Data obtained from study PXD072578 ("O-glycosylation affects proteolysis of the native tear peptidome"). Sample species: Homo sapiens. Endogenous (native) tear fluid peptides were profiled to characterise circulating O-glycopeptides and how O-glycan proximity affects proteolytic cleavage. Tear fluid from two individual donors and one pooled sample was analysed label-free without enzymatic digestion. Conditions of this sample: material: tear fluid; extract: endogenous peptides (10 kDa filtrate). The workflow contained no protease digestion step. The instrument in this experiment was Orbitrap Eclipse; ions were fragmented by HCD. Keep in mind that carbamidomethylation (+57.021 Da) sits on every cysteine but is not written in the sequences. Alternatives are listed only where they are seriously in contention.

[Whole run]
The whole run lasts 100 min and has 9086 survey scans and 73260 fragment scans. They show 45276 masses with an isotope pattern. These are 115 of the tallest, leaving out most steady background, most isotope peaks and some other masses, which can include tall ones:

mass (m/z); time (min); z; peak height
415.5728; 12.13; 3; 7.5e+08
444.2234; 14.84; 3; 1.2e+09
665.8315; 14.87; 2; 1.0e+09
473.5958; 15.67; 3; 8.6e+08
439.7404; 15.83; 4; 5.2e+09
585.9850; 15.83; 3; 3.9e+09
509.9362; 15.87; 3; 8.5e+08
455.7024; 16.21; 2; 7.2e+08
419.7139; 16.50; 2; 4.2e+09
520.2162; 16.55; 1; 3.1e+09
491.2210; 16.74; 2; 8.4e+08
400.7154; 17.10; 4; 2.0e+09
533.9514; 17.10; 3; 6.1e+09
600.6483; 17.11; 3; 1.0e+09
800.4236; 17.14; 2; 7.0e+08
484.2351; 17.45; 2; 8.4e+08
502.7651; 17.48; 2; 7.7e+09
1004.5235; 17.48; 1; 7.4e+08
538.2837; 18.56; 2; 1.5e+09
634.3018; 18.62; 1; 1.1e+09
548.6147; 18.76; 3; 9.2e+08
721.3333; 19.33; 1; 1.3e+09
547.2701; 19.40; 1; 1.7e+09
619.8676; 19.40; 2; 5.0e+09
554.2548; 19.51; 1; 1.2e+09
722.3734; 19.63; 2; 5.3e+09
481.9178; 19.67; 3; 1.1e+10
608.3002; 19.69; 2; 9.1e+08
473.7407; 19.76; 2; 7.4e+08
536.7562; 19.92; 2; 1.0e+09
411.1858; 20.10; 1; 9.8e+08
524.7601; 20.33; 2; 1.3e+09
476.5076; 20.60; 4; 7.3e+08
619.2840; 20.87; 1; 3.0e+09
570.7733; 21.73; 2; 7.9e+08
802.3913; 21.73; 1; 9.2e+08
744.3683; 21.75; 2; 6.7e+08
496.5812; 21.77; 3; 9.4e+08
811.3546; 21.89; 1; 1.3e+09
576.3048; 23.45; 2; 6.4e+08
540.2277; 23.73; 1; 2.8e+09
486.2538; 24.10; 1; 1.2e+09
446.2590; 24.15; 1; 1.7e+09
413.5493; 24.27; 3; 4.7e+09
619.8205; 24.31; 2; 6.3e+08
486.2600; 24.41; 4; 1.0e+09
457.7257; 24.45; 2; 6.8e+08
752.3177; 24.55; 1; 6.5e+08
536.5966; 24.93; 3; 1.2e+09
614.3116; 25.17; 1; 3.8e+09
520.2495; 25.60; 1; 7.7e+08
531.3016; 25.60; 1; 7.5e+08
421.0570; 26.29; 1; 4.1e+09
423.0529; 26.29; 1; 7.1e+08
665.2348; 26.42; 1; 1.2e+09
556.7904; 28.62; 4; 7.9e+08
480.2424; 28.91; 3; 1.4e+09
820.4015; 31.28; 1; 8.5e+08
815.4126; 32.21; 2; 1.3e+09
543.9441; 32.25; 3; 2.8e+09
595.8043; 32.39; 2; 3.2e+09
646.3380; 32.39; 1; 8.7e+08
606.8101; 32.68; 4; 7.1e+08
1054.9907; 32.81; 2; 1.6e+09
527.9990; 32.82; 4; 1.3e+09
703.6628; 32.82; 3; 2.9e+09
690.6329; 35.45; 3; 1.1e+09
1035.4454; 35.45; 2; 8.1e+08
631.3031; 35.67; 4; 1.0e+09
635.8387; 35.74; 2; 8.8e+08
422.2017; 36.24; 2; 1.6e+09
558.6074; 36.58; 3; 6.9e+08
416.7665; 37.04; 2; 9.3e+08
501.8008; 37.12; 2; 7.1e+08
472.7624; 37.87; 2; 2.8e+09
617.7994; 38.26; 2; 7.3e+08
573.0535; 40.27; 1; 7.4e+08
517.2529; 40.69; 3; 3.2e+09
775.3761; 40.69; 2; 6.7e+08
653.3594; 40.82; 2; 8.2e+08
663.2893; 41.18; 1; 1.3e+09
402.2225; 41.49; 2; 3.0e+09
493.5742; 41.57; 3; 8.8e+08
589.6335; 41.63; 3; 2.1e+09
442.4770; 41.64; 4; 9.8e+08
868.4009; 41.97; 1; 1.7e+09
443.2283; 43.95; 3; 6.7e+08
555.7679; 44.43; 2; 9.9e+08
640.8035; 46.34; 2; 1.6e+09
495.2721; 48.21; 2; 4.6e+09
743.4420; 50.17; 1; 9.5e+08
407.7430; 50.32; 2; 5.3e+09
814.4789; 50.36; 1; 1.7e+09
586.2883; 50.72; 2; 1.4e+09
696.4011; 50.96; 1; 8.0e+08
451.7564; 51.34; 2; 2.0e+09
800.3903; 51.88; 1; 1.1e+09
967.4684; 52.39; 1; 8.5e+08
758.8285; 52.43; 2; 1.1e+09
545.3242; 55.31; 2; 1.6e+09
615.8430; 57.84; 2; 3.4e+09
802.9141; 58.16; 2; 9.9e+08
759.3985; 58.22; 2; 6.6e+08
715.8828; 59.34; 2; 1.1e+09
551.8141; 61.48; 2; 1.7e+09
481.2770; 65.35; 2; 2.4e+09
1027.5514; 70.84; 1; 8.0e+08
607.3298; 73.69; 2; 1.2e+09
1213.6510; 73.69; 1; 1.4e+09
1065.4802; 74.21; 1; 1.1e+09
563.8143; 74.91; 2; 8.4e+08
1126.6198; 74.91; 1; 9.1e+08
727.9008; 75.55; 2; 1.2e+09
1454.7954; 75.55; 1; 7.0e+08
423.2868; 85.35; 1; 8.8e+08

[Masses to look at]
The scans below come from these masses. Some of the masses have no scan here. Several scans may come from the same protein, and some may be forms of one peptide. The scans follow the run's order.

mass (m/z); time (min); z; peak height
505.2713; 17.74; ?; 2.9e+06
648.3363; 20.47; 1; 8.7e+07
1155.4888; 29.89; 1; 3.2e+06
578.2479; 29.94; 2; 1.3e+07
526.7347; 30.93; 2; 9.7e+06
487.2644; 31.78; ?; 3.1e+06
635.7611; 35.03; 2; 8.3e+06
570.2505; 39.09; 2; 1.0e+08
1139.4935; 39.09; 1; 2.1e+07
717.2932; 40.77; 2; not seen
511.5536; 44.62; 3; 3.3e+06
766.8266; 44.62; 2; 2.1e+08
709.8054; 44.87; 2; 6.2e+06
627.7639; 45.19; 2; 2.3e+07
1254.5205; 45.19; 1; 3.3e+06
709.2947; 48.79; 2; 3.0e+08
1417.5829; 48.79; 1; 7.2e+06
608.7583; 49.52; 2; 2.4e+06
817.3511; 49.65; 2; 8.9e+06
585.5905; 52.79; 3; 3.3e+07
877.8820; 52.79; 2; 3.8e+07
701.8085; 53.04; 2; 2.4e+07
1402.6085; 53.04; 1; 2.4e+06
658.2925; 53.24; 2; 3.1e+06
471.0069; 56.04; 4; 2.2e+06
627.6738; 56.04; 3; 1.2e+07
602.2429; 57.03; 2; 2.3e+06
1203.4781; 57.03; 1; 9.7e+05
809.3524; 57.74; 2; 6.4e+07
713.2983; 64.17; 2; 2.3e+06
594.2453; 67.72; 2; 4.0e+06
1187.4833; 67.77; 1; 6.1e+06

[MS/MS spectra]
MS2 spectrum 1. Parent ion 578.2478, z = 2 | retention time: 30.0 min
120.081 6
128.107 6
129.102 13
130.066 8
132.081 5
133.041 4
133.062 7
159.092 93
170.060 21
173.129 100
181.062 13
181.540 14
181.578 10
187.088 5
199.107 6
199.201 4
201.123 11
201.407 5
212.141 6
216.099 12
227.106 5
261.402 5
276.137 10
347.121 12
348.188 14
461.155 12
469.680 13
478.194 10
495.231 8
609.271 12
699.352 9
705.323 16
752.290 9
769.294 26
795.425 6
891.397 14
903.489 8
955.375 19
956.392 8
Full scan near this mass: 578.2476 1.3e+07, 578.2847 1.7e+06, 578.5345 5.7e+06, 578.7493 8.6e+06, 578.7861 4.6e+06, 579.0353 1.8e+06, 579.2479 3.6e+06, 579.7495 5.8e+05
Ranking:
- SIWCNM[Oxidation]KSN 99%
Identified fragments: 133.062 (y1+), 348.188 (y3+), 495.231 (y4+), 609.271 (y5+), 769.294 (y6+), 955.375 (y7+), 478.194 (y7++), 201.123 (b2+), 469.680 (y7-NH3++), 173.129 (a2+), 276.137 (M[Oxidation]K internal), 159.092 (immonium W)

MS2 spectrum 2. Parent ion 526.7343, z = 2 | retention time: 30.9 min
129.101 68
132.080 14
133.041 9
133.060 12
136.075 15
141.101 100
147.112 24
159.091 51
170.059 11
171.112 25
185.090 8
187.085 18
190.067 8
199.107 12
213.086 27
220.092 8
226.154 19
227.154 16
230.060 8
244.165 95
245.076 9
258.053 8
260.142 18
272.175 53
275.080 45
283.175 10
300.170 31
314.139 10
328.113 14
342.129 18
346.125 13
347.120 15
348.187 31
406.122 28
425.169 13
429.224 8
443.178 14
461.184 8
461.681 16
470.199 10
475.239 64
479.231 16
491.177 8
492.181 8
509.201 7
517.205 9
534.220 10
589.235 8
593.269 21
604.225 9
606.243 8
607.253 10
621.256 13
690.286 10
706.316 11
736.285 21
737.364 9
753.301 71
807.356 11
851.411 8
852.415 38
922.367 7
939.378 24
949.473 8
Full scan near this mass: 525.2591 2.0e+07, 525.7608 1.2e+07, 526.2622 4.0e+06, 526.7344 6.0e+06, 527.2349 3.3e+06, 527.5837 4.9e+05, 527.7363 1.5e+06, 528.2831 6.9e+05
Ranking:
- IWCNMKSN 99%
Identified fragments: 133.060 (y1+), 220.092 (y2+), 348.187 (y3+), 479.231 (y4+), 593.269 (y5+), 753.301 (y6+), 939.378 (y7+), 470.199 (y7++), 300.170 (b2+), 461.184 (y7-H2O++), 461.681 (y7-NH3++), 272.175 (a2+), 406.122 (CNM internal), 133.041 (immonium C(cam)), 159.091 (immonium W)

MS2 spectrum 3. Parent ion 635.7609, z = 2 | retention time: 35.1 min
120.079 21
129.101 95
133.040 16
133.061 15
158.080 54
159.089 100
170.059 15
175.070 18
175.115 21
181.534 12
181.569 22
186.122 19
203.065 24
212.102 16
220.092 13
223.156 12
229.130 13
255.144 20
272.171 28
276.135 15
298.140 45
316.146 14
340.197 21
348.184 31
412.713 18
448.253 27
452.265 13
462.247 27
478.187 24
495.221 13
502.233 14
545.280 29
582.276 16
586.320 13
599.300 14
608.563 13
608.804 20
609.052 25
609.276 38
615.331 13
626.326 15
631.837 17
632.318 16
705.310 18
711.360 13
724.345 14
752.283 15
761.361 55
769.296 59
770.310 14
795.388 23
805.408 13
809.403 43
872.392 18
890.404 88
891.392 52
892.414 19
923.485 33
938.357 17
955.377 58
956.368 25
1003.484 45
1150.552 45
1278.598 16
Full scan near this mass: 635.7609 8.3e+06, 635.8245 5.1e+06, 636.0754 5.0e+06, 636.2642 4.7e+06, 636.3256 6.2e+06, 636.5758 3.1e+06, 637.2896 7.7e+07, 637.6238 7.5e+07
Against scan 1, this peptide measures about 115.03 Da heavier. Shared peaks include that scan's y1+, y3+, y4+, y5+, y6+, y7+ and y7++. Moved by the same mass: scan 1's b2+ to 316.146 (b3+ here).
Ranking:
- DSIWCNM[Oxidation]KSN 99%
Identified fragments: 133.061 (y1+), 220.092 (y2+), 348.184 (y3+), 495.221 (y4+), 609.276 (y5+), 769.296 (y6+), 955.377 (y7+), 478.187 (y7++), 203.065 (b2+), 316.146 (b3+), 502.233 (b4+), 752.283 (y6-NH3+), 938.357 (y7-NH3+), 298.140 (b3-H2O+), 175.070 (a2+)

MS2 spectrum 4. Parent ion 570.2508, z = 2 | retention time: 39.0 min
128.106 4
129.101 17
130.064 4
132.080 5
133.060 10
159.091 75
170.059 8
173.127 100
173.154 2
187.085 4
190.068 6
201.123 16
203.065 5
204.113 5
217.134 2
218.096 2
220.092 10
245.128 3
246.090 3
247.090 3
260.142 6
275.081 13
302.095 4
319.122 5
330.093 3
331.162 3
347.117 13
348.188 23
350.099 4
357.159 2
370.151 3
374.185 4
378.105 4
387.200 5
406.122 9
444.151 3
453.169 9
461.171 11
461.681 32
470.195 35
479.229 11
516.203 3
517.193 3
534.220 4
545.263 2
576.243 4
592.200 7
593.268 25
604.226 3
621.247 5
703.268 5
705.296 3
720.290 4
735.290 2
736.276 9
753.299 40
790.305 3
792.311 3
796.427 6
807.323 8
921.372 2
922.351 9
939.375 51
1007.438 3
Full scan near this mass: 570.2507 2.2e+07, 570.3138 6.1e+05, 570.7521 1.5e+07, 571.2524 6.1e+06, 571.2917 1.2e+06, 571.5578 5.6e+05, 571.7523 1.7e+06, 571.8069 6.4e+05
Against scan 1, this peptide measures about 15.99 Da lighter. The peaks in common include that scan's b2+, y1+ and y3+. Moved by the same mass, divided by the ion's charge: scan 1's y4+ to 479.229, y5+ to 593.268, y6+ to 753.299, y7+ to 939.375, y7++ to 470.195.
Ranking:
- SIWCNMKSN 99%
Identified fragments: 133.060 (y1+), 220.092 (y2+), 348.188 (y3+), 479.229 (y4+), 593.268 (y5+), 753.299 (y6+), 939.375 (y7+), 470.195 (y7++), 201.123 (b2+), 387.200 (b3+), 792.311 (b6+), 1007.438 (b8+), 203.065 (y2-NH3+), 331.162 (y3-NH3+), 576.243 (y5-NH3+), 735.290 (y6-H2O+), 736.276 (y6-NH3+), 921.372 (y7-H2O+), 922.351 (y7-NH3+), 461.681 (y7-NH3++), 173.127 (a2+), 218.096 (NM-CO internal), 246.090 (NM internal), 260.142 (MK internal), 275.081 (CN internal), 319.122 (WC-CO internal), 347.117 (WC internal), 374.185 (NMK internal), 406.122 (CNM internal), 592.200 (WCNM internal), 159.091 (immonium W)

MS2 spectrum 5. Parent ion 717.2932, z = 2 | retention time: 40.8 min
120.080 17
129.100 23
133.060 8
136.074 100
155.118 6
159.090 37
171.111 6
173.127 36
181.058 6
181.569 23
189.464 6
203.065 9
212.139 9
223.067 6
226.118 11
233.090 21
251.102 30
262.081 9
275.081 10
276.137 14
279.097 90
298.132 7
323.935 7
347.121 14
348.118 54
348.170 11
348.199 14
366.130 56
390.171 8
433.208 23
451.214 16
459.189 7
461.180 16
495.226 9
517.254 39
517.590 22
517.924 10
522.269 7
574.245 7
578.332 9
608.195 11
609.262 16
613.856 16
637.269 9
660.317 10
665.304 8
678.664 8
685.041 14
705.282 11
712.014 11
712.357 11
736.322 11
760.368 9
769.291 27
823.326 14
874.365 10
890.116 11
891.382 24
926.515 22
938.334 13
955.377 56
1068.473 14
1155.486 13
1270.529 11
Against scan 3, this peptide measures about 163.06 Da heavier. The peaks in common include scan 3's y1+, y4+, y5+, y6+ and y7+. Moved by the same mass: scan 3's b2+ to 366.130 (b3+ here), b4+ to 665.304 (b5+ here).
Ranking:
- YDSIWCNM[Oxidation]KSN 99%
Identified fragments: 133.060 (y1+), 495.226 (y4+), 609.262 (y5+), 769.291 (y6+), 955.377 (y7+), 1068.473 (y8+), 1155.486 (y9+), 1270.529 (y10+), 279.097 (b2+), 366.130 (b3+), 665.304 (b5+), 203.065 (y2-NH3+), 891.382 (y7-CH4SO+), 938.334 (y7-NH3+), 348.118 (b3-H2O+), 251.102 (a2+), 275.081 (CN internal), 276.137 (M[Oxidation]K internal), 574.245 (IWCN internal), 608.195 (WCNM[Oxidation] internal), 136.074 (immonium Y), 159.090 (immonium W)

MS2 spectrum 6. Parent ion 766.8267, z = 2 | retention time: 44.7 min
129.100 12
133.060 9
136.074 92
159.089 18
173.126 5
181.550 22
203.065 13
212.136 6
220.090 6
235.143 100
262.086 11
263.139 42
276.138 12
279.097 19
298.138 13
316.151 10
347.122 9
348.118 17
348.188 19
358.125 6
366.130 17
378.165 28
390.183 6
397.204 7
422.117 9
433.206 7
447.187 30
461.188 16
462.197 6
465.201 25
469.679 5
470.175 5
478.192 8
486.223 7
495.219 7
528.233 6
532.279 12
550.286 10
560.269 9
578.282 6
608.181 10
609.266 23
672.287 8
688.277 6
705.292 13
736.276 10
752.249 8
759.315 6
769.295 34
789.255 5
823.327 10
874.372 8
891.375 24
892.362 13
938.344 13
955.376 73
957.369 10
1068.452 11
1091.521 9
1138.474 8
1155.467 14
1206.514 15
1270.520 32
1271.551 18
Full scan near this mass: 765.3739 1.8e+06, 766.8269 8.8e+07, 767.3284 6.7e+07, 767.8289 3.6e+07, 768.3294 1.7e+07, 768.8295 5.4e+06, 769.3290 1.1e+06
Against scan 5, this peptide measures about 99.07 Da heavier. Shared peaks include scan 5's y1+, y4+, y5+, y6+, y7+, y8+ and y10+. Shifted by that mass: that scan's b2+ to 378.165 (b3+ here), b3+ to 465.201 (b4+ here).
Ranking:
- VYDSIWCNM[Oxidation]KSN 99%
Identified fragments: 133.060 (y1+), 220.090 (y2+), 348.188 (y3+), 495.219 (y4+), 609.266 (y5+), 769.295 (y6+), 955.376 (y7+), 478.192 (y7++), 1068.452 (y8+), 1270.520 (y10+), 263.139 (b2+), 378.165 (b3+), 465.201 (b4+), 578.282 (b5+), 203.065 (y2-NH3+), 891.375 (y7-CH4SO+), 938.344 (y7-NH3+), 469.679 (y7-NH3++), 1138.474 (y9-NH3+), 1206.514 (y10-CH4SO+), 447.187 (b4-H2O+), 560.269 (b5-H2O+), 235.143 (a2+), 550.286 (a5+), 262.086 (NM[Oxidation] internal), 276.138 (M[Oxidation]K internal), 279.097 (YD internal), 298.138 (DSI-H2O internal), 316.151 (DSI internal), 348.118 (YDS-H2O internal), 366.130 (YDS internal), 390.183 (NM[Oxidation]K internal), 422.117 (CNM[Oxidation] internal), 136.074 (immonium Y), 159.089 (immonium W)

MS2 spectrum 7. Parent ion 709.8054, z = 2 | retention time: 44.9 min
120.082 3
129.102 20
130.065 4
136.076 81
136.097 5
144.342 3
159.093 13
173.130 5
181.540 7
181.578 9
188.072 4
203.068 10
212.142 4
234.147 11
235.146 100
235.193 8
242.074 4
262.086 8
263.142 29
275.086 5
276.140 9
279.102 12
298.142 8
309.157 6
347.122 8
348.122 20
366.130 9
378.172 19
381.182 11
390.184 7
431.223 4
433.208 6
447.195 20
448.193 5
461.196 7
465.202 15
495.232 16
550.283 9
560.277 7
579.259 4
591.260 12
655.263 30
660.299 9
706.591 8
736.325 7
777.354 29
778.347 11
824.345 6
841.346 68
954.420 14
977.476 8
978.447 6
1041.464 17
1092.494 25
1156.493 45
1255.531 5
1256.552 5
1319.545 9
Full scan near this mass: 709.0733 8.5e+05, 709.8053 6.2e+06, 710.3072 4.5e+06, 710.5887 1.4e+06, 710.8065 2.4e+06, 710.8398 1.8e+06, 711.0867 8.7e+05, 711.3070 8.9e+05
Compared with scan 6, the neutral mass is about 114.04 Da lighter. The peaks in common include that scan's b2+, b3+ and b4+. Shifted by that mass: scan 6's y3+ to 234.147 (y2+ here), y4+ to 381.182 (y3+ here), y5+ to 495.232 (y4+ here), y6+ to 655.263 (y5+ here), y7+ to 841.346 (y6+ here).
Ranking:
- VYDSIWCNM[Oxidation]KS 99%
Identified fragments: 234.147 (y2+), 381.182 (y3+), 495.232 (y4+), 655.263 (y5+), 841.346 (y6+), 954.420 (y7+), 1041.464 (y8+), 1156.493 (y9+), 1319.545 (y10+), 263.142 (b2+), 378.172 (b3+), 465.202 (b4+), 591.260 (y5-CH4SO+), 1092.494 (y9-CH4SO+), 447.195 (b4-H2O+), 560.277 (b5-H2O+), 235.146 (a2+), 203.068 (DS internal), 275.086 (CN internal), 276.140 (M[Oxidation]K internal), 279.102 (YD internal), 347.122 (WC internal), 390.184 (NM[Oxidation]K internal), 136.076 (immonium Y), 159.093 (immonium W)

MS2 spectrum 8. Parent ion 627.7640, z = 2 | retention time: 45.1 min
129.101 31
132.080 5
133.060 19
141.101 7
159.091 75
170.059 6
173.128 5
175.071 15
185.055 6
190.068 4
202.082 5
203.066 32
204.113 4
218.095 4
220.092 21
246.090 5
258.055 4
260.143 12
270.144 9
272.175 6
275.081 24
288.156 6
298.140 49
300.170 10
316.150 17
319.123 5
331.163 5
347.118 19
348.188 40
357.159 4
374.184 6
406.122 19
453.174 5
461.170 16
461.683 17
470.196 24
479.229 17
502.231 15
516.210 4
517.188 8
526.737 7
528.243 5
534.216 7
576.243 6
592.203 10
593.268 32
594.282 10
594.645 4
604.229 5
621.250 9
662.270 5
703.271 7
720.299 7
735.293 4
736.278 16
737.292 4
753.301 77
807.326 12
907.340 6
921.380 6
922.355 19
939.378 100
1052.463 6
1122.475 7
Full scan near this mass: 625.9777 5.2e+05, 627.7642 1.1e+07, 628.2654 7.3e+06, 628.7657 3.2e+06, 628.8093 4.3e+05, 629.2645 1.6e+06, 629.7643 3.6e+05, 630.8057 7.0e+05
Compared with scan 3, the neutral mass is about 15.99 Da lighter. The peaks in common include that scan's b2+, b3+, b4+, y1+, y2+ and y3+. Shifted by that mass, divided by the ion's charge: that scan's y4+ to 479.229, y5+ to 593.268, y6+ to 753.301, y7+ to 939.378, y7++ to 470.196.
Ranking:
- DSIWCNMKSN 99%
Identified fragments: 133.060 (y1+), 220.092 (y2+), 348.188 (y3+), 479.229 (y4+), 593.268 (y5+), 753.301 (y6+), 939.378 (y7+), 470.196 (y7++), 1052.463 (y8+), 526.737 (y8++), 203.066 (b2+), 316.150 (b3+), 502.231 (b4+), 662.270 (b5+), 907.340 (b7+), 1122.475 (b9+), 202.082 (y2-H2O+), 331.163 (y3-NH3+), 576.243 (y5-NH3+), 735.293 (y6-H2O+), 736.278 (y6-NH3+), 921.380 (y7-H2O+), 922.355 (y7-NH3+), 461.683 (y7-NH3++), 185.055 (b2-H2O+), 298.140 (b3-H2O+), 175.071 (a2+), 288.156 (a3+), 218.095 (NM-CO internal), 246.090 (NM internal), 260.143 (MK internal), 272.175 (IW-CO internal), 275.081 (CN internal), 300.170 (IW internal), 319.123 (WC-CO internal), 347.118 (WC internal), 374.184 (NMK internal), 406.122 (CNM internal), 534.216 (CNMK internal), 592.203 (WCNM internal), 159.091 (immonium W)

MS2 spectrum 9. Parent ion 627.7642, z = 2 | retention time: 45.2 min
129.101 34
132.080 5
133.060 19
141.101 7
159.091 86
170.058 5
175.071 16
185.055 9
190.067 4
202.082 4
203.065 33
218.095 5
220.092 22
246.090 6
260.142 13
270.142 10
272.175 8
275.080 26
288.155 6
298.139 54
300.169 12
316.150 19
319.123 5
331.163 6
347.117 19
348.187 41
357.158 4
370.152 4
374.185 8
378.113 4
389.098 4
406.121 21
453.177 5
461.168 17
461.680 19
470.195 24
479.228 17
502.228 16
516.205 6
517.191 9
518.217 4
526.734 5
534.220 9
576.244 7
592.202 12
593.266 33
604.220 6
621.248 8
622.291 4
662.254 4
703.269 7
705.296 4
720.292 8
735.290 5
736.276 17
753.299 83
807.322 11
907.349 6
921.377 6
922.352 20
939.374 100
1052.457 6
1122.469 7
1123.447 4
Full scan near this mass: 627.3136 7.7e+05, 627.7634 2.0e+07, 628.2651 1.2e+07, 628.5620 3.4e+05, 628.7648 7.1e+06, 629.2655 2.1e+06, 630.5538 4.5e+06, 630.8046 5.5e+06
Same precursor as scan 8 and at about the same time. Recurring here: scan 8's y3+, y4+, y5+, y6+, y7+, y7++, y8+ and y8++.
Ranking:
- DSIWCNMKSN 99%
Identified fragments: 133.060 (y1+), 220.092 (y2+), 348.187 (y3+), 479.228 (y4+), 593.266 (y5+), 753.299 (y6+), 939.374 (y7+), 470.195 (y7++), 1052.457 (y8+), 526.734 (y8++), 203.065 (b2+), 316.150 (b3+), 502.228 (b4+), 662.254 (b5+), 907.349 (b7+), 518.217 (b8++), 1122.469 (b9+), 202.082 (y2-H2O+), 331.163 (y3-NH3+), 576.244 (y5-NH3+), 735.290 (y6-H2O+), 736.276 (y6-NH3+), 921.377 (y7-H2O+), 922.352 (y7-NH3+), 461.680 (y7-NH3++), 185.055 (b2-H2O+), 298.139 (b3-H2O+), 175.071 (a2+), 288.155 (a3+), 218.095 (NM-CO internal), 246.090 (NM internal), 260.142 (MK internal), 272.175 (IW-CO internal), 275.080 (CN internal), 300.169 (IW internal), 319.123 (WC-CO internal), 347.117 (WC internal), 374.185 (NMK internal), 406.121 (CNM internal), 592.202 (WCNM internal), 159.091 (immonium W)

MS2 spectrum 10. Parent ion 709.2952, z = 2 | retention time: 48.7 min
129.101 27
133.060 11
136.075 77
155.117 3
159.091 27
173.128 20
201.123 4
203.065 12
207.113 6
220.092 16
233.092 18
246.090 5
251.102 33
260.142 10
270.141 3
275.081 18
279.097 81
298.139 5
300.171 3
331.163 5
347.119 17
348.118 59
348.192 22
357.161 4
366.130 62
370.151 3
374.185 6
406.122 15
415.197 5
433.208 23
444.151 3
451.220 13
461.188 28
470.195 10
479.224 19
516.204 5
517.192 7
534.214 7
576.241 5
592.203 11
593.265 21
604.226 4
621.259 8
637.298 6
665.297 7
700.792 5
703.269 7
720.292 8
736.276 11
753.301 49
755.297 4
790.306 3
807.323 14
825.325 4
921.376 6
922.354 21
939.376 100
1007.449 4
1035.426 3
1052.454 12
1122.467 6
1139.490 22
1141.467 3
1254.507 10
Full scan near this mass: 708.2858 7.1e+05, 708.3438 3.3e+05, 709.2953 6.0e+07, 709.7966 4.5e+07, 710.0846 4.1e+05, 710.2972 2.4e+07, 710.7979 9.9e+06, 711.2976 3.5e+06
Against scan 5, this peptide measures about 16.00 Da lighter. Shared peaks include that scan's b2+, b3+, b5+ and y1+. Shifted by that mass: that scan's y4+ to 479.224, y5+ to 593.265, y6+ to 753.301, y8+ to 1052.454, y9+ to 1139.490.
Ranking:
- YDSIWCNMKSN 99%
Identified fragments: 133.060 (y1+), 220.092 (y2+), 348.192 (y3+), 479.224 (y4+), 593.265 (y5+), 753.301 (y6+), 470.195 (y7++), 1052.454 (y8+), 1139.490 (y9+), 1254.507 (y10+), 279.097 (b2+), 366.130 (b3+), 665.297 (b5+), 825.325 (b6+), 939.376 (b7+), 203.065 (y2-NH3+), 331.163 (y3-NH3+), 576.241 (y5-NH3+), 736.276 (y6-NH3+), 921.376 (y7-H2O+), 461.188 (y7-H2O++), 1035.426 (y8-NH3+), 1122.467 (y9-NH3+), 348.118 (b3-H2O+), 807.323 (b6-H2O+), 922.354 (b7-NH3+), 251.102 (a2+), 637.298 (a5+), 700.792 (precursor-NH3++), 173.128 (SI-CO internal), 201.123 (SI internal), 246.090 (NM internal), 260.142 (MK internal), 275.081 (CN internal), 300.171 (IW internal), 347.119 (WC internal), 374.185 (NMK internal), 406.122 (CNM internal), 534.214 (CNMK internal), 592.203 (WCNM internal), 136.075 (immonium Y), 159.091 (immonium W)

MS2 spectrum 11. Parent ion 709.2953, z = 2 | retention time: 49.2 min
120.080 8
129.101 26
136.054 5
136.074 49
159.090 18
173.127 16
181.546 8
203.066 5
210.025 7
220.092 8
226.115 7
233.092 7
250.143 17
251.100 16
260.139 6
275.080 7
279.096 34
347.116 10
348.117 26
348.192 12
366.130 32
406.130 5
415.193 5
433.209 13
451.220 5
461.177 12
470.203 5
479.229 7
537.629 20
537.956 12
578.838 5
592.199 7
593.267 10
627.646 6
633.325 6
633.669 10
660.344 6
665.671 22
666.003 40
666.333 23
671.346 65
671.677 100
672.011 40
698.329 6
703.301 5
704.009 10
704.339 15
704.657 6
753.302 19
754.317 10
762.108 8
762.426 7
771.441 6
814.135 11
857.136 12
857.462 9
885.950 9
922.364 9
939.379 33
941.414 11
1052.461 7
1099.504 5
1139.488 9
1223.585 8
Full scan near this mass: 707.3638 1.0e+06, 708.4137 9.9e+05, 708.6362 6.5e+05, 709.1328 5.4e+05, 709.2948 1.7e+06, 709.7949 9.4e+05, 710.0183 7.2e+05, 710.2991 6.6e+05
Same precursor as scan 10. Recurring here: scan 10's y2+, y3+, y4+, y5+, y6+, y7++, y8+ and y9+.
Ranking:
- YDSIWCNMKSN 99%
Identified fragments: 220.092 (y2+), 348.192 (y3+), 479.229 (y4+), 593.267 (y5+), 753.302 (y6+), 470.203 (y7++), 1052.461 (y8+), 1139.488 (y9+), 279.096 (b2+), 366.130 (b3+), 939.379 (b7+), 203.066 (y2-NH3+), 922.364 (y7-NH3+), 348.117 (b3-H2O+), 251.100 (a2+), 592.199 (WCNM internal), 136.074 (immonium Y), 159.090 (immonium W)

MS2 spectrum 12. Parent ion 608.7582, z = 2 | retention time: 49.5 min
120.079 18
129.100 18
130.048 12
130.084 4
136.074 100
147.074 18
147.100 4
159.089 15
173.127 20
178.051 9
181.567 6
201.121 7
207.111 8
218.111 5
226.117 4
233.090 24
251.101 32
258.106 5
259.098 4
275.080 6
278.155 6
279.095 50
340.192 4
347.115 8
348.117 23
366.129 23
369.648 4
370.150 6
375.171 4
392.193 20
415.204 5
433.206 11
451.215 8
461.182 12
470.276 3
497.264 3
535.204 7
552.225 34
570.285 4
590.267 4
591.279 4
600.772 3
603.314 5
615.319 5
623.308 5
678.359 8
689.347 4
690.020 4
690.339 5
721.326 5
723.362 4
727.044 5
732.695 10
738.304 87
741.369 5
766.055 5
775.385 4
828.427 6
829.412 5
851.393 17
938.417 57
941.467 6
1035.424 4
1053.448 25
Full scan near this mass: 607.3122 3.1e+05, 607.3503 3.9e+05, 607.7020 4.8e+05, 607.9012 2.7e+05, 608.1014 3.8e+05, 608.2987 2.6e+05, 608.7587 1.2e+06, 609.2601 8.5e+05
Compared with scan 10, this peptide measures about 201.07 Da lighter. The peaks in common include scan 10's b2+ and b3+. Shifted by that mass: that scan's y4+ to 278.155 (y2+ here), y5+ to 392.193 (y3+ here), y6+ to 552.225 (y4+ here), y8+ to 851.393 (y6+ here), y9+ to 938.417 (y7+ here).
Ranking:
- YDSIWCNMK 99%
Identified fragments: 278.155 (y2+), 392.193 (y3+), 552.225 (y4+), 738.304 (y5+), 851.393 (y6+), 938.417 (y7+), 1053.448 (y8+), 279.095 (b2+), 366.129 (b3+), 129.100 (y1-H2O+), 130.084 (y1-NH3+), 375.171 (y3-NH3+), 535.204 (y4-NH3+), 1035.424 (y8-H2O+), 348.117 (b3-H2O+), 251.101 (a2+), 173.127 (SI-CO internal), 201.121 (SI internal), 275.080 (CN internal), 347.115 (WC internal), 136.074 (immonium Y), 159.089 (immonium W)

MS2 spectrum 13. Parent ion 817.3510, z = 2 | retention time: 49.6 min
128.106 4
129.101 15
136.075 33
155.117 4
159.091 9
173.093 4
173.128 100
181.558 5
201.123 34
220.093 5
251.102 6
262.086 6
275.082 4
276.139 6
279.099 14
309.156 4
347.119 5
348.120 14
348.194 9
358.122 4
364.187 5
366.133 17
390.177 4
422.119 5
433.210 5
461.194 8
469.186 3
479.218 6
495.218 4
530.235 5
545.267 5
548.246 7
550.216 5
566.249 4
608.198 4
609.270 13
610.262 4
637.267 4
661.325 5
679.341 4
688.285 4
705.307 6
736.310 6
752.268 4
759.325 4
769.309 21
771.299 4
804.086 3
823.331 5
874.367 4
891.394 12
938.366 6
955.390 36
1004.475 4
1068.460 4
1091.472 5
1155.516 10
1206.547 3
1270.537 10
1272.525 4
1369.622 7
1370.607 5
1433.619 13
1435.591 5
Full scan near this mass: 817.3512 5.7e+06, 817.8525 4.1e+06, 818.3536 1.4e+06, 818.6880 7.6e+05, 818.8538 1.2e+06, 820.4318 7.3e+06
Relative to scan 6, this peptide measures about 101.05 Da heavier. The peaks in common include scan 6's y2+, y3+, y4+, y5+, y6+, y7+, y8+ and y10+. Shifted by that mass: that scan's b2+ to 364.187 (b3+ here), b3+ to 479.218 (b4+ here), b4+ to 566.249 (b5+ here), b5+ to 679.341 (b6+ here).
Ranking:
- TVYDSIWCNM[Oxidation]KSN 99%
Identified fragments: 220.093 (y2+), 348.194 (y3+), 495.218 (y4+), 609.270 (y5+), 769.309 (y6+), 955.390 (y7+), 1068.460 (y8+), 1155.516 (y9+), 1270.537 (y10+), 1433.619 (y11+), 201.123 (b2+), 364.187 (b3+), 479.218 (b4+), 566.249 (b5+), 679.341 (b6+), 545.267 (y5-CH4SO+), 705.307 (y6-CH4SO+), 752.268 (y6-NH3+), 938.366 (y7-NH3+), 469.186 (y7-H2O++), 1004.475 (y8-CH4SO+), 461.194 (b4-H2O+), 548.246 (b5-H2O+), 661.325 (b6-H2O+), 173.128 (a2+), 251.102 (YD-CO internal), 262.086 (NM[Oxidation] internal), 275.082 (CN internal), 276.139 (M[Oxidation]K internal), 279.099 (YD internal), 347.119 (WC internal), 348.120 (YDS-H2O internal), 366.133 (YDS internal), 422.119 (CNM[Oxidation] internal), 550.216 (CNM[Oxidation]K internal), 608.198 (WCNM[Oxidation] internal), 136.075 (immonium Y), 159.091 (immonium W)

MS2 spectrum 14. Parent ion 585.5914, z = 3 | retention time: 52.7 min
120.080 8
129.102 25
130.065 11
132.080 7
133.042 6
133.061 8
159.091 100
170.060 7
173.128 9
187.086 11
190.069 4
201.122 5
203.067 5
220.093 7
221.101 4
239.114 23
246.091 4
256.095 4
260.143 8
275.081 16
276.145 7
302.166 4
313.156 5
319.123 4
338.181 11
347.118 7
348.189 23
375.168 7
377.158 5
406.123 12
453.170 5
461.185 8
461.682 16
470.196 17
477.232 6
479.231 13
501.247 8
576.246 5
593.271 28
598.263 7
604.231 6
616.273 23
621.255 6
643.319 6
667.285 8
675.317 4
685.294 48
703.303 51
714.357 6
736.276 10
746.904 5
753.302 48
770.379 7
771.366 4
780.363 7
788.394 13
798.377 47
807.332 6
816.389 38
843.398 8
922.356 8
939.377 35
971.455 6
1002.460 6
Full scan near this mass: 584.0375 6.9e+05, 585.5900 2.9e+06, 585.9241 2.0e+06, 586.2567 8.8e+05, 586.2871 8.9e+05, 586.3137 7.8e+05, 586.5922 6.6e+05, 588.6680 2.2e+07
Against scan 11, the neutral mass is about 337.18 Da heavier. The peaks in common include that scan's y2+, y3+, y4+, y5+, y6+ and y7++. Shifted by that mass: that scan's b2+ to 616.273 (b5+ here), b3+ to 703.303 (b6+ here).
Ranking:
- HTVYDSIWCNMKSN 99%
Identified fragments: 133.061 (y1+), 220.093 (y2+), 348.189 (y3+), 479.231 (y4+), 593.271 (y5+), 753.302 (y6+), 377.158 (y6++), 939.377 (y7+), 470.196 (y7++), 239.114 (b2+), 338.181 (b3+), 501.247 (b4+), 616.273 (b5+), 703.303 (b6+), 816.389 (b7+), 1002.460 (b8+), 203.067 (y2-NH3+), 576.246 (y5-NH3+), 736.276 (y6-NH3+), 922.356 (y7-NH3+), 461.185 (y7-H2O++), 461.682 (y7-NH3++), 221.101 (b2-H2O+), 598.263 (b5-H2O+), 685.294 (b6-H2O+), 798.377 (b7-H2O+), 788.394 (a7+), 173.128 (TV-CO internal), 201.122 (TV internal), 246.091 (NM internal), 260.143 (MK internal), 275.081 (CN internal), 319.123 (WC-CO internal), 347.118 (WC internal), 406.123 (CNM internal), 133.042 (immonium C(cam)), 159.091 (immonium W)

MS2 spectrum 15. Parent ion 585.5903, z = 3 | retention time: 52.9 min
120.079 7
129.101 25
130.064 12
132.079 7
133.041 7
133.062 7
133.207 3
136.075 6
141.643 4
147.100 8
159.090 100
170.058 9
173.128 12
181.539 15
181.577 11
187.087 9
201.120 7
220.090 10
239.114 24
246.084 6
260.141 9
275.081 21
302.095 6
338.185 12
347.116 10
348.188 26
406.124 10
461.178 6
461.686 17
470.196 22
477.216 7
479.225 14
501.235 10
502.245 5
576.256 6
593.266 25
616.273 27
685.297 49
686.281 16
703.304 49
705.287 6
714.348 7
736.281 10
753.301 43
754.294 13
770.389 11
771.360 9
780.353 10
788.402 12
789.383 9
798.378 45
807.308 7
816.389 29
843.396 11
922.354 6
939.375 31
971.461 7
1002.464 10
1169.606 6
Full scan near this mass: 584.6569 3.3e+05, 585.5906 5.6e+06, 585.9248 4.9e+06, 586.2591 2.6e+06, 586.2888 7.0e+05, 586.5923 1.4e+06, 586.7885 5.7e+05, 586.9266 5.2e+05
The same precursor as scan 14 and at about the same time. The peaks in common include scan 14's y1+, y2+, y3+, y4+, y5+, y6+, y7+ and y7++.
Ranking:
- HTVYDSIWCNMKSN 99%
Identified fragments: 133.062 (y1+), 220.090 (y2+), 348.188 (y3+), 479.225 (y4+), 593.266 (y5+), 753.301 (y6+), 939.375 (y7+), 470.196 (y7++), 239.114 (b2+), 338.185 (b3+), 616.273 (b5+), 703.304 (b6+), 816.389 (b7+), 1002.464 (b8+), 576.256 (y5-NH3+), 736.281 (y6-NH3+), 922.354 (y7-NH3+), 461.686 (y7-NH3++), 685.297 (b6-H2O+), 798.378 (b7-H2O+), 260.141 (MK internal), 275.081 (CN internal), 347.116 (WC internal), 406.124 (CNM internal), 136.075 (immonium Y), 159.090 (immonium W)

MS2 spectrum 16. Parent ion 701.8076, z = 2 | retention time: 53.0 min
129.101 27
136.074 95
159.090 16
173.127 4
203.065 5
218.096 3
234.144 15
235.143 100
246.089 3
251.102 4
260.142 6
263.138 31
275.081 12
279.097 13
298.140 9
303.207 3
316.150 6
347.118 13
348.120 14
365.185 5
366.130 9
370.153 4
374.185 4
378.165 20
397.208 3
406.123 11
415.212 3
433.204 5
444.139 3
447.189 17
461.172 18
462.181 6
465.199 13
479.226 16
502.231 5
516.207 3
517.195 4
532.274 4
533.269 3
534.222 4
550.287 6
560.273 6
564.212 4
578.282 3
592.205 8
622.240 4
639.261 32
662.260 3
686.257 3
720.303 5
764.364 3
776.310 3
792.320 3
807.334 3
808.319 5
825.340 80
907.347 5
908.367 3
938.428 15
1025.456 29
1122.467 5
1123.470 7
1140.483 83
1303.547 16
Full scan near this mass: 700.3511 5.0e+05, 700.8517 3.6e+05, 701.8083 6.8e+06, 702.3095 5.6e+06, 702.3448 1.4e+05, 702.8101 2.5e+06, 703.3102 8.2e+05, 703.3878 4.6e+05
Relative to scan 7, the neutral mass is about 16.00 Da lighter. Recurring here: scan 7's b2+, b3+, b4+ and y2+. Moved by the same mass: scan 7's y3+ to 365.185, y4+ to 479.226, y5+ to 639.261, y6+ to 825.340, y7+ to 938.428.
Ranking:
- VYDSIWCNMKS 99%
Identified fragments: 234.144 (y2+), 365.185 (y3+), 479.226 (y4+), 639.261 (y5+), 825.340 (y6+), 938.428 (y7+), 1025.456 (y8+), 1140.483 (y9+), 1303.547 (y10+), 263.138 (b2+), 378.165 (b3+), 465.199 (b4+), 578.282 (b5+), 764.364 (b6+), 622.240 (y5-NH3+), 807.334 (y6-H2O+), 808.319 (y6-NH3+), 1122.467 (y9-H2O+), 1123.470 (y9-NH3+), 447.189 (b4-H2O+), 560.273 (b5-H2O+), 235.143 (a2+), 550.287 (a5+), 203.065 (DS internal), 218.096 (NM-CO internal), 246.089 (NM internal), 251.102 (YD-CO internal), 260.142 (MK internal), 275.081 (CN internal), 279.097 (YD internal), 298.140 (DSI-H2O internal), 316.150 (DSI internal), 347.118 (WC internal), 348.120 (YDS-H2O internal), 366.130 (YDS internal), 374.185 (NMK internal), 406.123 (CNM internal), 502.231 (DSIW internal), 592.205 (WCNM internal), 136.074 (immonium Y), 159.090 (immonium W)

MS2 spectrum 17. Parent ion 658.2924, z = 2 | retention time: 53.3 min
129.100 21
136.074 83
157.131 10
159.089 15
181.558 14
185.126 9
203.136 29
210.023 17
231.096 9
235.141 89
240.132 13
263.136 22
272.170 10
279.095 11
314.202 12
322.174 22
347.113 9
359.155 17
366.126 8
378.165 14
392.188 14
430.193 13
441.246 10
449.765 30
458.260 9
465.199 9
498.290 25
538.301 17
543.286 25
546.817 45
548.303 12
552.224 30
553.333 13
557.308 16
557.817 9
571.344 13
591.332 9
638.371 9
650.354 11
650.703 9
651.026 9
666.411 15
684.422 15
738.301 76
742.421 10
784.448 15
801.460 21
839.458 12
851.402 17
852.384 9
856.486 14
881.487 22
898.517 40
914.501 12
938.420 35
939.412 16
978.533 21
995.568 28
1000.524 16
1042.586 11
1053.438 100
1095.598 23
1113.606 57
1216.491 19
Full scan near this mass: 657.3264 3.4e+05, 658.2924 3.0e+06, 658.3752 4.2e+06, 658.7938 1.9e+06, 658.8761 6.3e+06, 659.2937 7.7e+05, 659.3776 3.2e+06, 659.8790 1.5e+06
Relative to scan 16, the neutral mass is about 87.03 Da lighter. Recurring here: scan 16's b2+, b3+ and b4+. Moved by the same mass: that scan's y5+ to 552.224 (y4+ here), y6+ to 738.301 (y5+ here), y7+ to 851.402 (y6+ here), y8+ to 938.420 (y7+ here), y9+ to 1053.438 (y8+ here).
Ranking:
- VYDSIWCNMK 99%
Identified fragments: 552.224 (y4+), 738.301 (y5+), 851.402 (y6+), 938.420 (y7+), 1053.438 (y8+), 1216.491 (y9+), 263.136 (b2+), 378.165 (b3+), 465.199 (b4+), 129.100 (y1-H2O+), 235.141 (a2+), 366.126 (YDS internal), 136.074 (immonium Y), 159.089 (immonium W)

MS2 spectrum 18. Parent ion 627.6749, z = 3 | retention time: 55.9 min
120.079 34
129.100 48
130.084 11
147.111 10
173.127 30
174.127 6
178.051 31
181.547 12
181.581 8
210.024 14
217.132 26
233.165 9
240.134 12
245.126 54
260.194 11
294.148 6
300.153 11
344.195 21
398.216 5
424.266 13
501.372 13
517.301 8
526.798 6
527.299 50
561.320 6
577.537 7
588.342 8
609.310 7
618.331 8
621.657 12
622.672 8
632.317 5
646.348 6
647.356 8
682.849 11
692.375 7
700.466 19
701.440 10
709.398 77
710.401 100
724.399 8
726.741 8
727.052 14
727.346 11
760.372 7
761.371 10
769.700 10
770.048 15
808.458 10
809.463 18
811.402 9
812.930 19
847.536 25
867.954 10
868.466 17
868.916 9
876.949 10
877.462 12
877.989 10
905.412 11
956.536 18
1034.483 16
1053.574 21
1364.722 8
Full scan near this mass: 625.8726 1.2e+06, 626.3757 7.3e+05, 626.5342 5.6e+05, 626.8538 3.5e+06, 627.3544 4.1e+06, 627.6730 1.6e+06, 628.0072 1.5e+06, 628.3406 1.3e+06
Ranking:
- KKIM[Oxidation]EKQNIEYEALK 90%
Identified fragments: 147.111 (y1+), 260.194 (y2+), 618.331 (y10++), 1364.722 (y11+), 682.849 (y11++), 812.930 (y13++), 876.949 (y14++), 129.100 (b2++), 517.301 (b4+), 646.348 (b5+), 811.402 (b13++), 867.954 (b14++), 130.084 (y1-NH3+), 868.466 (y14-NH3++), 621.657 (precursor-H2O+++)

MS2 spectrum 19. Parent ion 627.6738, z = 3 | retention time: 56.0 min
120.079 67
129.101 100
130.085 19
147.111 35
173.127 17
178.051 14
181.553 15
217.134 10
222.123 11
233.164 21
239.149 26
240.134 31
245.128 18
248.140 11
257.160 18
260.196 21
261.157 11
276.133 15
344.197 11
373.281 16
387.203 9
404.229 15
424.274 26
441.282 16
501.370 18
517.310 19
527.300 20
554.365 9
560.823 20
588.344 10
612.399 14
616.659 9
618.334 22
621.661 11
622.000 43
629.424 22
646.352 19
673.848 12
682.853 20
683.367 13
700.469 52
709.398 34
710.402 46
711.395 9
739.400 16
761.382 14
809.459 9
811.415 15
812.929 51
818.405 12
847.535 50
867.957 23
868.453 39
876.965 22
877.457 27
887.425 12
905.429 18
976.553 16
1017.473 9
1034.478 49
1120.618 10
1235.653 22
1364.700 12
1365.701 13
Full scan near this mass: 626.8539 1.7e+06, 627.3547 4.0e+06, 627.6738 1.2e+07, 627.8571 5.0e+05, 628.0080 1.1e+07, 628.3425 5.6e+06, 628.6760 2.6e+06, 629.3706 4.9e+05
Same precursor as scan 18 and at about the same time. Recurring here: that scan's b14++, y1+, y2+, y10++, y11+, y11++, y13++ and y14++.
Ranking:
- KKIM[Oxidation]EKQNIEYEALK 85%
Identified fragments: 147.111 (y1+), 260.196 (y2+), 1235.653 (y10+), 618.334 (y10++), 1364.700 (y11+), 682.853 (y11++), 812.929 (y13++), 876.965 (y14++), 129.101 (b2++), 517.310 (b4+), 646.352 (b5+), 811.415 (b13++), 867.957 (b14++), 130.085 (y1-NH3+), 673.848 (y11-H2O++), 868.453 (y14-NH3++), 621.661 (precursor-H2O+++), 622.000 (precursor-NH3+++), 1365.701 (y11+ isotope)

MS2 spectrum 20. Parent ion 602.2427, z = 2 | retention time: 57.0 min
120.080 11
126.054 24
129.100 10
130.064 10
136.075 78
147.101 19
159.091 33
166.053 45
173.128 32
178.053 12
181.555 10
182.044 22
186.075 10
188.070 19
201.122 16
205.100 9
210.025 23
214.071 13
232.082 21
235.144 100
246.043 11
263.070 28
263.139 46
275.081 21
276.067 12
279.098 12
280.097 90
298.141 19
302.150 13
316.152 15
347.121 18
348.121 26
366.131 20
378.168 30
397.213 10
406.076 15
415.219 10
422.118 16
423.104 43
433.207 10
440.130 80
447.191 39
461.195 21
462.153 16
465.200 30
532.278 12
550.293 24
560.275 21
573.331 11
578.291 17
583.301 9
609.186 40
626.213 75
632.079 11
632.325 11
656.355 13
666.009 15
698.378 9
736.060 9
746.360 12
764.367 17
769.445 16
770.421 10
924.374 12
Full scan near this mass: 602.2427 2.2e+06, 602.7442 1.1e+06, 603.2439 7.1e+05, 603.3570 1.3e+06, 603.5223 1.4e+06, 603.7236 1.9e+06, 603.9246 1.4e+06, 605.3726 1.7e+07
Relative to scan 7, this peptide measures about 215.13 Da lighter. Shared peaks include scan 7's b2+, b3+ and b4+. Moved by the same mass: scan 7's y3+ to 166.053 (y1+ here), y5+ to 440.130 (y3+ here), y6+ to 626.213 (y4+ here).
Ranking:
- VYDSIWCNM[Oxidation] 99%
Identified fragments: 166.053 (y1+), 280.097 (y2+), 440.130 (y3+), 626.213 (y4+), 263.139 (b2+), 378.168 (b3+), 465.200 (b4+), 578.291 (b5+), 764.367 (b6+), 263.070 (y2-NH3+), 422.118 (y3-H2O+), 423.104 (y3-NH3+), 609.186 (y4-NH3+), 447.191 (b4-H2O+), 560.275 (b5-H2O+), 746.360 (b6-H2O+), 235.144 (a2+), 550.293 (a5+), 275.081 (CN internal), 279.098 (YD internal), 298.141 (DSI-H2O internal), 316.152 (DSI internal), 347.121 (WC internal), 348.121 (YDS-H2O internal), 366.131 (YDS internal), 136.075 (immonium Y), 159.091 (immonium W)

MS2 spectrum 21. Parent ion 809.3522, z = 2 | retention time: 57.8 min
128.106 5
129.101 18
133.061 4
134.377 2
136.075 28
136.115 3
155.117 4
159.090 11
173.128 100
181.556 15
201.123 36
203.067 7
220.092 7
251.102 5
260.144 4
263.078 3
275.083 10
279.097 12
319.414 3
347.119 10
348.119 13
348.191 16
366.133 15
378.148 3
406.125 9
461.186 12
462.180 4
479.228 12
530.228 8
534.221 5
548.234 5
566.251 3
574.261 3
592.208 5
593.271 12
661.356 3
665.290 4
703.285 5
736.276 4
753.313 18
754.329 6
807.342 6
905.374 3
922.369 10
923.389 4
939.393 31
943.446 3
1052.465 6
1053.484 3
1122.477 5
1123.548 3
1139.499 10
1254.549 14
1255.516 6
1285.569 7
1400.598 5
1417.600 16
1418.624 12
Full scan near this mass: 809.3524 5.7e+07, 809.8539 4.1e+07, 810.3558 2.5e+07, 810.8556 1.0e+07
Compared with scan 13, this peptide measures about 16.00 Da lighter. Shared peaks include that scan's b2+, b5+, y2+ and y3+. Shifted by that mass: that scan's y4+ to 479.228, y5+ to 593.271, y6+ to 753.313, y7+ to 939.393, y8+ to 1052.465.
Ranking:
- TVYDSIWCNMKSN 99%
Identified fragments: 133.061 (y1+), 220.092 (y2+), 348.191 (y3+), 479.228 (y4+), 593.271 (y5+), 753.313 (y6+), 939.393 (y7+), 1052.465 (y8+), 1417.600 (y11+), 201.123 (b2+), 566.251 (b5+), 1139.499 (b9+), 203.067 (y2-NH3+), 736.276 (y6-NH3+), 922.369 (y7-NH3+), 461.186 (y7-H2O++), 548.234 (b5-H2O+), 1122.477 (b9-NH3+), 173.128 (a2+), 251.102 (YD-CO internal), 260.144 (MK internal), 275.083 (CN internal), 279.097 (YD internal), 347.119 (WC internal), 348.119 (YDS-H2O internal), 366.133 (YDS internal), 406.125 (CNM internal), 534.221 (CNMK internal), 136.075 (immonium Y), 159.090 (immonium W)

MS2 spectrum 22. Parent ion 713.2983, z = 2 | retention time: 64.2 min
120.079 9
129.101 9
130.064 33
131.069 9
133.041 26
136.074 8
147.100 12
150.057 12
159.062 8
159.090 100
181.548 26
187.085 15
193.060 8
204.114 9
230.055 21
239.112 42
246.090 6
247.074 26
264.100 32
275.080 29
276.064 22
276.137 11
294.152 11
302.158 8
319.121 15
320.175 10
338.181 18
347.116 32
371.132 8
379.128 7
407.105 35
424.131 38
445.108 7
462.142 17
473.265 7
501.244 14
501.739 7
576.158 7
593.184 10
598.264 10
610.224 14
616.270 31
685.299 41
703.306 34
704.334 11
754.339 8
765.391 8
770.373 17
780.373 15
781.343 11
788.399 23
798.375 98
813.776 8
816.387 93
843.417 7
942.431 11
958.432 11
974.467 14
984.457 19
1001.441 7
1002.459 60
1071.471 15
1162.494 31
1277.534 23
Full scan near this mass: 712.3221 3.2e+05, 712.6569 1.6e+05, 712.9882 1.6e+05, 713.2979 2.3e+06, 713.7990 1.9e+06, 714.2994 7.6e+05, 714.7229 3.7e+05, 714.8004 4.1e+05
Relative to scan 15, the neutral mass is about 329.17 Da lighter. Recurring here: that scan's b2+, b3+, b5+, b6+, b7+ and b8+. Moved by the same mass: scan 15's y4+ to 150.057 (y1+ here), y5+ to 264.100 (y2+ here), y6+ to 424.131 (y3+ here).
Ranking:
- HTVYDSIWCNM 99%
Identified fragments: 150.057 (y1+), 264.100 (y2+), 424.131 (y3+), 239.112 (b2+), 338.181 (b3+), 501.244 (b4+), 616.270 (b5+), 703.306 (b6+), 816.387 (b7+), 1002.459 (b8+), 501.739 (b8++), 1162.494 (b9+), 246.090 (y2-H2O+), 247.074 (y2-NH3+), 407.105 (y3-NH3+), 593.184 (y4-NH3+), 320.175 (b3-H2O+), 598.264 (b5-H2O+), 685.299 (b6-H2O+), 798.375 (b7-H2O+), 984.457 (b8-H2O+), 974.467 (a8+), 275.080 (CN internal), 319.121 (WC-CO internal), 347.116 (WC internal), 133.041 (immonium C(cam)), 136.074 (immonium Y), 159.090 (immonium W)

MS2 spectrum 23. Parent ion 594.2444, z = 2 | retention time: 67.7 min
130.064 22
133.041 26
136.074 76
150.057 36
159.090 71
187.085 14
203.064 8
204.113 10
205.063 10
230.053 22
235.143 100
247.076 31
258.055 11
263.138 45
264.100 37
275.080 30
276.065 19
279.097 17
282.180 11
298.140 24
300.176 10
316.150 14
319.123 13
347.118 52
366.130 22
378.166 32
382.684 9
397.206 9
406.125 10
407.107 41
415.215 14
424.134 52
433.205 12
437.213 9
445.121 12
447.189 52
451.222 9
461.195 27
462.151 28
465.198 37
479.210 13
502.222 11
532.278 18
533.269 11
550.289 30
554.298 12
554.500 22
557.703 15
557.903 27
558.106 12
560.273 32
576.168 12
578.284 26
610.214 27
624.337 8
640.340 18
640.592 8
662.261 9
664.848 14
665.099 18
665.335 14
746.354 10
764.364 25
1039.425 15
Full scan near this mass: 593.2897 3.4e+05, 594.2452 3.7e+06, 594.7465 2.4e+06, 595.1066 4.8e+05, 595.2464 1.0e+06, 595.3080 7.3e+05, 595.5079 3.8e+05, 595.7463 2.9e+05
Compared with scan 20, this peptide measures about 16.00 Da lighter. The peaks in common include scan 20's b2+, b3+, b4+, b5+ and b6+. Shifted by that mass: scan 20's y1+ to 150.057, y2+ to 264.100, y3+ to 424.134, y4+ to 610.214.
Ranking:
- VYDSIWCNM 99%
Identified fragments: 150.057 (y1+), 264.100 (y2+), 424.134 (y3+), 610.214 (y4+), 263.138 (b2+), 378.166 (b3+), 465.198 (b4+), 578.284 (b5+), 764.364 (b6+), 247.076 (y2-NH3+), 406.125 (y3-H2O+), 407.107 (y3-NH3+), 447.189 (b4-H2O+), 560.273 (b5-H2O+), 746.354 (b6-H2O+), 235.143 (a2+), 550.289 (a5+), 203.064 (DS internal), 275.080 (CN internal), 279.097 (YD internal), 298.140 (DSI-H2O internal), 316.150 (DSI internal), 319.123 (WC-CO internal), 347.118 (WC internal), 366.130 (YDS internal), 479.210 (YDSI internal), 136.074 (immonium Y), 159.090 (immonium W)

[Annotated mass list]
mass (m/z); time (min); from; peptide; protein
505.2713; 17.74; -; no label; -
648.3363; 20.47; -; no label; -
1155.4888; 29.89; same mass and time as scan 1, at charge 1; SIWCNM[Oxidation]KSN; SCGB2A1
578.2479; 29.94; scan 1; SIWCNM[Oxidation]KSN; SCGB2A1
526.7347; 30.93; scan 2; IWCNMKSN; SCGB2A1
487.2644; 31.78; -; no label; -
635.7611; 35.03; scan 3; DSIWCNM[Oxidation]KSN; SCGB2A1
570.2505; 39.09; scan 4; SIWCNMKSN; SCGB2A1
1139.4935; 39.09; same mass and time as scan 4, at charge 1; SIWCNMKSN; SCGB2A1
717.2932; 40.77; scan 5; YDSIWCNM[Oxidation]KSN; SCGB2A1
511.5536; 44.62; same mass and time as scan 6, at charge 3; VYDSIWCNM[Oxidation]KSN; SCGB2A1
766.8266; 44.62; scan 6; VYDSIWCNM[Oxidation]KSN; SCGB2A1
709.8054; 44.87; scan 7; VYDSIWCNM[Oxidation]KS; SCGB2A1
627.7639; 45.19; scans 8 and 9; DSIWCNMKSN; SCGB2A1
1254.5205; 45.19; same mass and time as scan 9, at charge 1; DSIWCNMKSN; SCGB2A1
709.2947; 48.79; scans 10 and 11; YDSIWCNMKSN; SCGB2A1
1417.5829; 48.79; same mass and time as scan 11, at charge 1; YDSIWCNMKSN; SCGB2A1
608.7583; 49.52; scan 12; YDSIWCNMK; SCGB2A1
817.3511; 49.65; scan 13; TVYDSIWCNM[Oxidation]KSN; SCGB2A1
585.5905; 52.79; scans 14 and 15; HTVYDSIWCNMKSN; SCGB2A1
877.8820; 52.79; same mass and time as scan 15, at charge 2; HTVYDSIWCNMKSN; SCGB2A1
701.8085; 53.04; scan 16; VYDSIWCNMKS; SCGB2A1
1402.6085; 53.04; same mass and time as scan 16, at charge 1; VYDSIWCNMKS; SCGB2A1
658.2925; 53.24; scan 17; VYDSIWCNMK; SCGB2A1
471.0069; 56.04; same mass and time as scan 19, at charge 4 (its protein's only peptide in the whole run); KKIM[Oxidation]EKQNIEYEALK; IFT74 (rests on one peptide)
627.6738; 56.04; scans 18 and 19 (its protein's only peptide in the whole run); KKIM[Oxidation]EKQNIEYEALK; IFT74 (rests on one peptide)
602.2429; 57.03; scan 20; VYDSIWCNM[Oxidation]; SCGB2A1
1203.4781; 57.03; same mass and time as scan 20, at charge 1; VYDSIWCNM[Oxidation]; SCGB2A1
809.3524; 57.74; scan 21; TVYDSIWCNMKSN; SCGB2A1
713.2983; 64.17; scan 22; HTVYDSIWCNM; SCGB2A1
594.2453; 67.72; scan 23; VYDSIWCNM; SCGB2A1
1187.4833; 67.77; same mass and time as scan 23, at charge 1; VYDSIWCNM; SCGB2A1

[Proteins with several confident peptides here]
- Scans 1, 2, 3, 4, 5, 6, 7, 8, 9, 10, 11, 12, 13, 14, 15, 16, 17, 20, 21, 22 and 23: 12 peptides of Mammaglobin-B (SCGB2A1, O75556). These scans cover residues 82-95 of its 95 residues.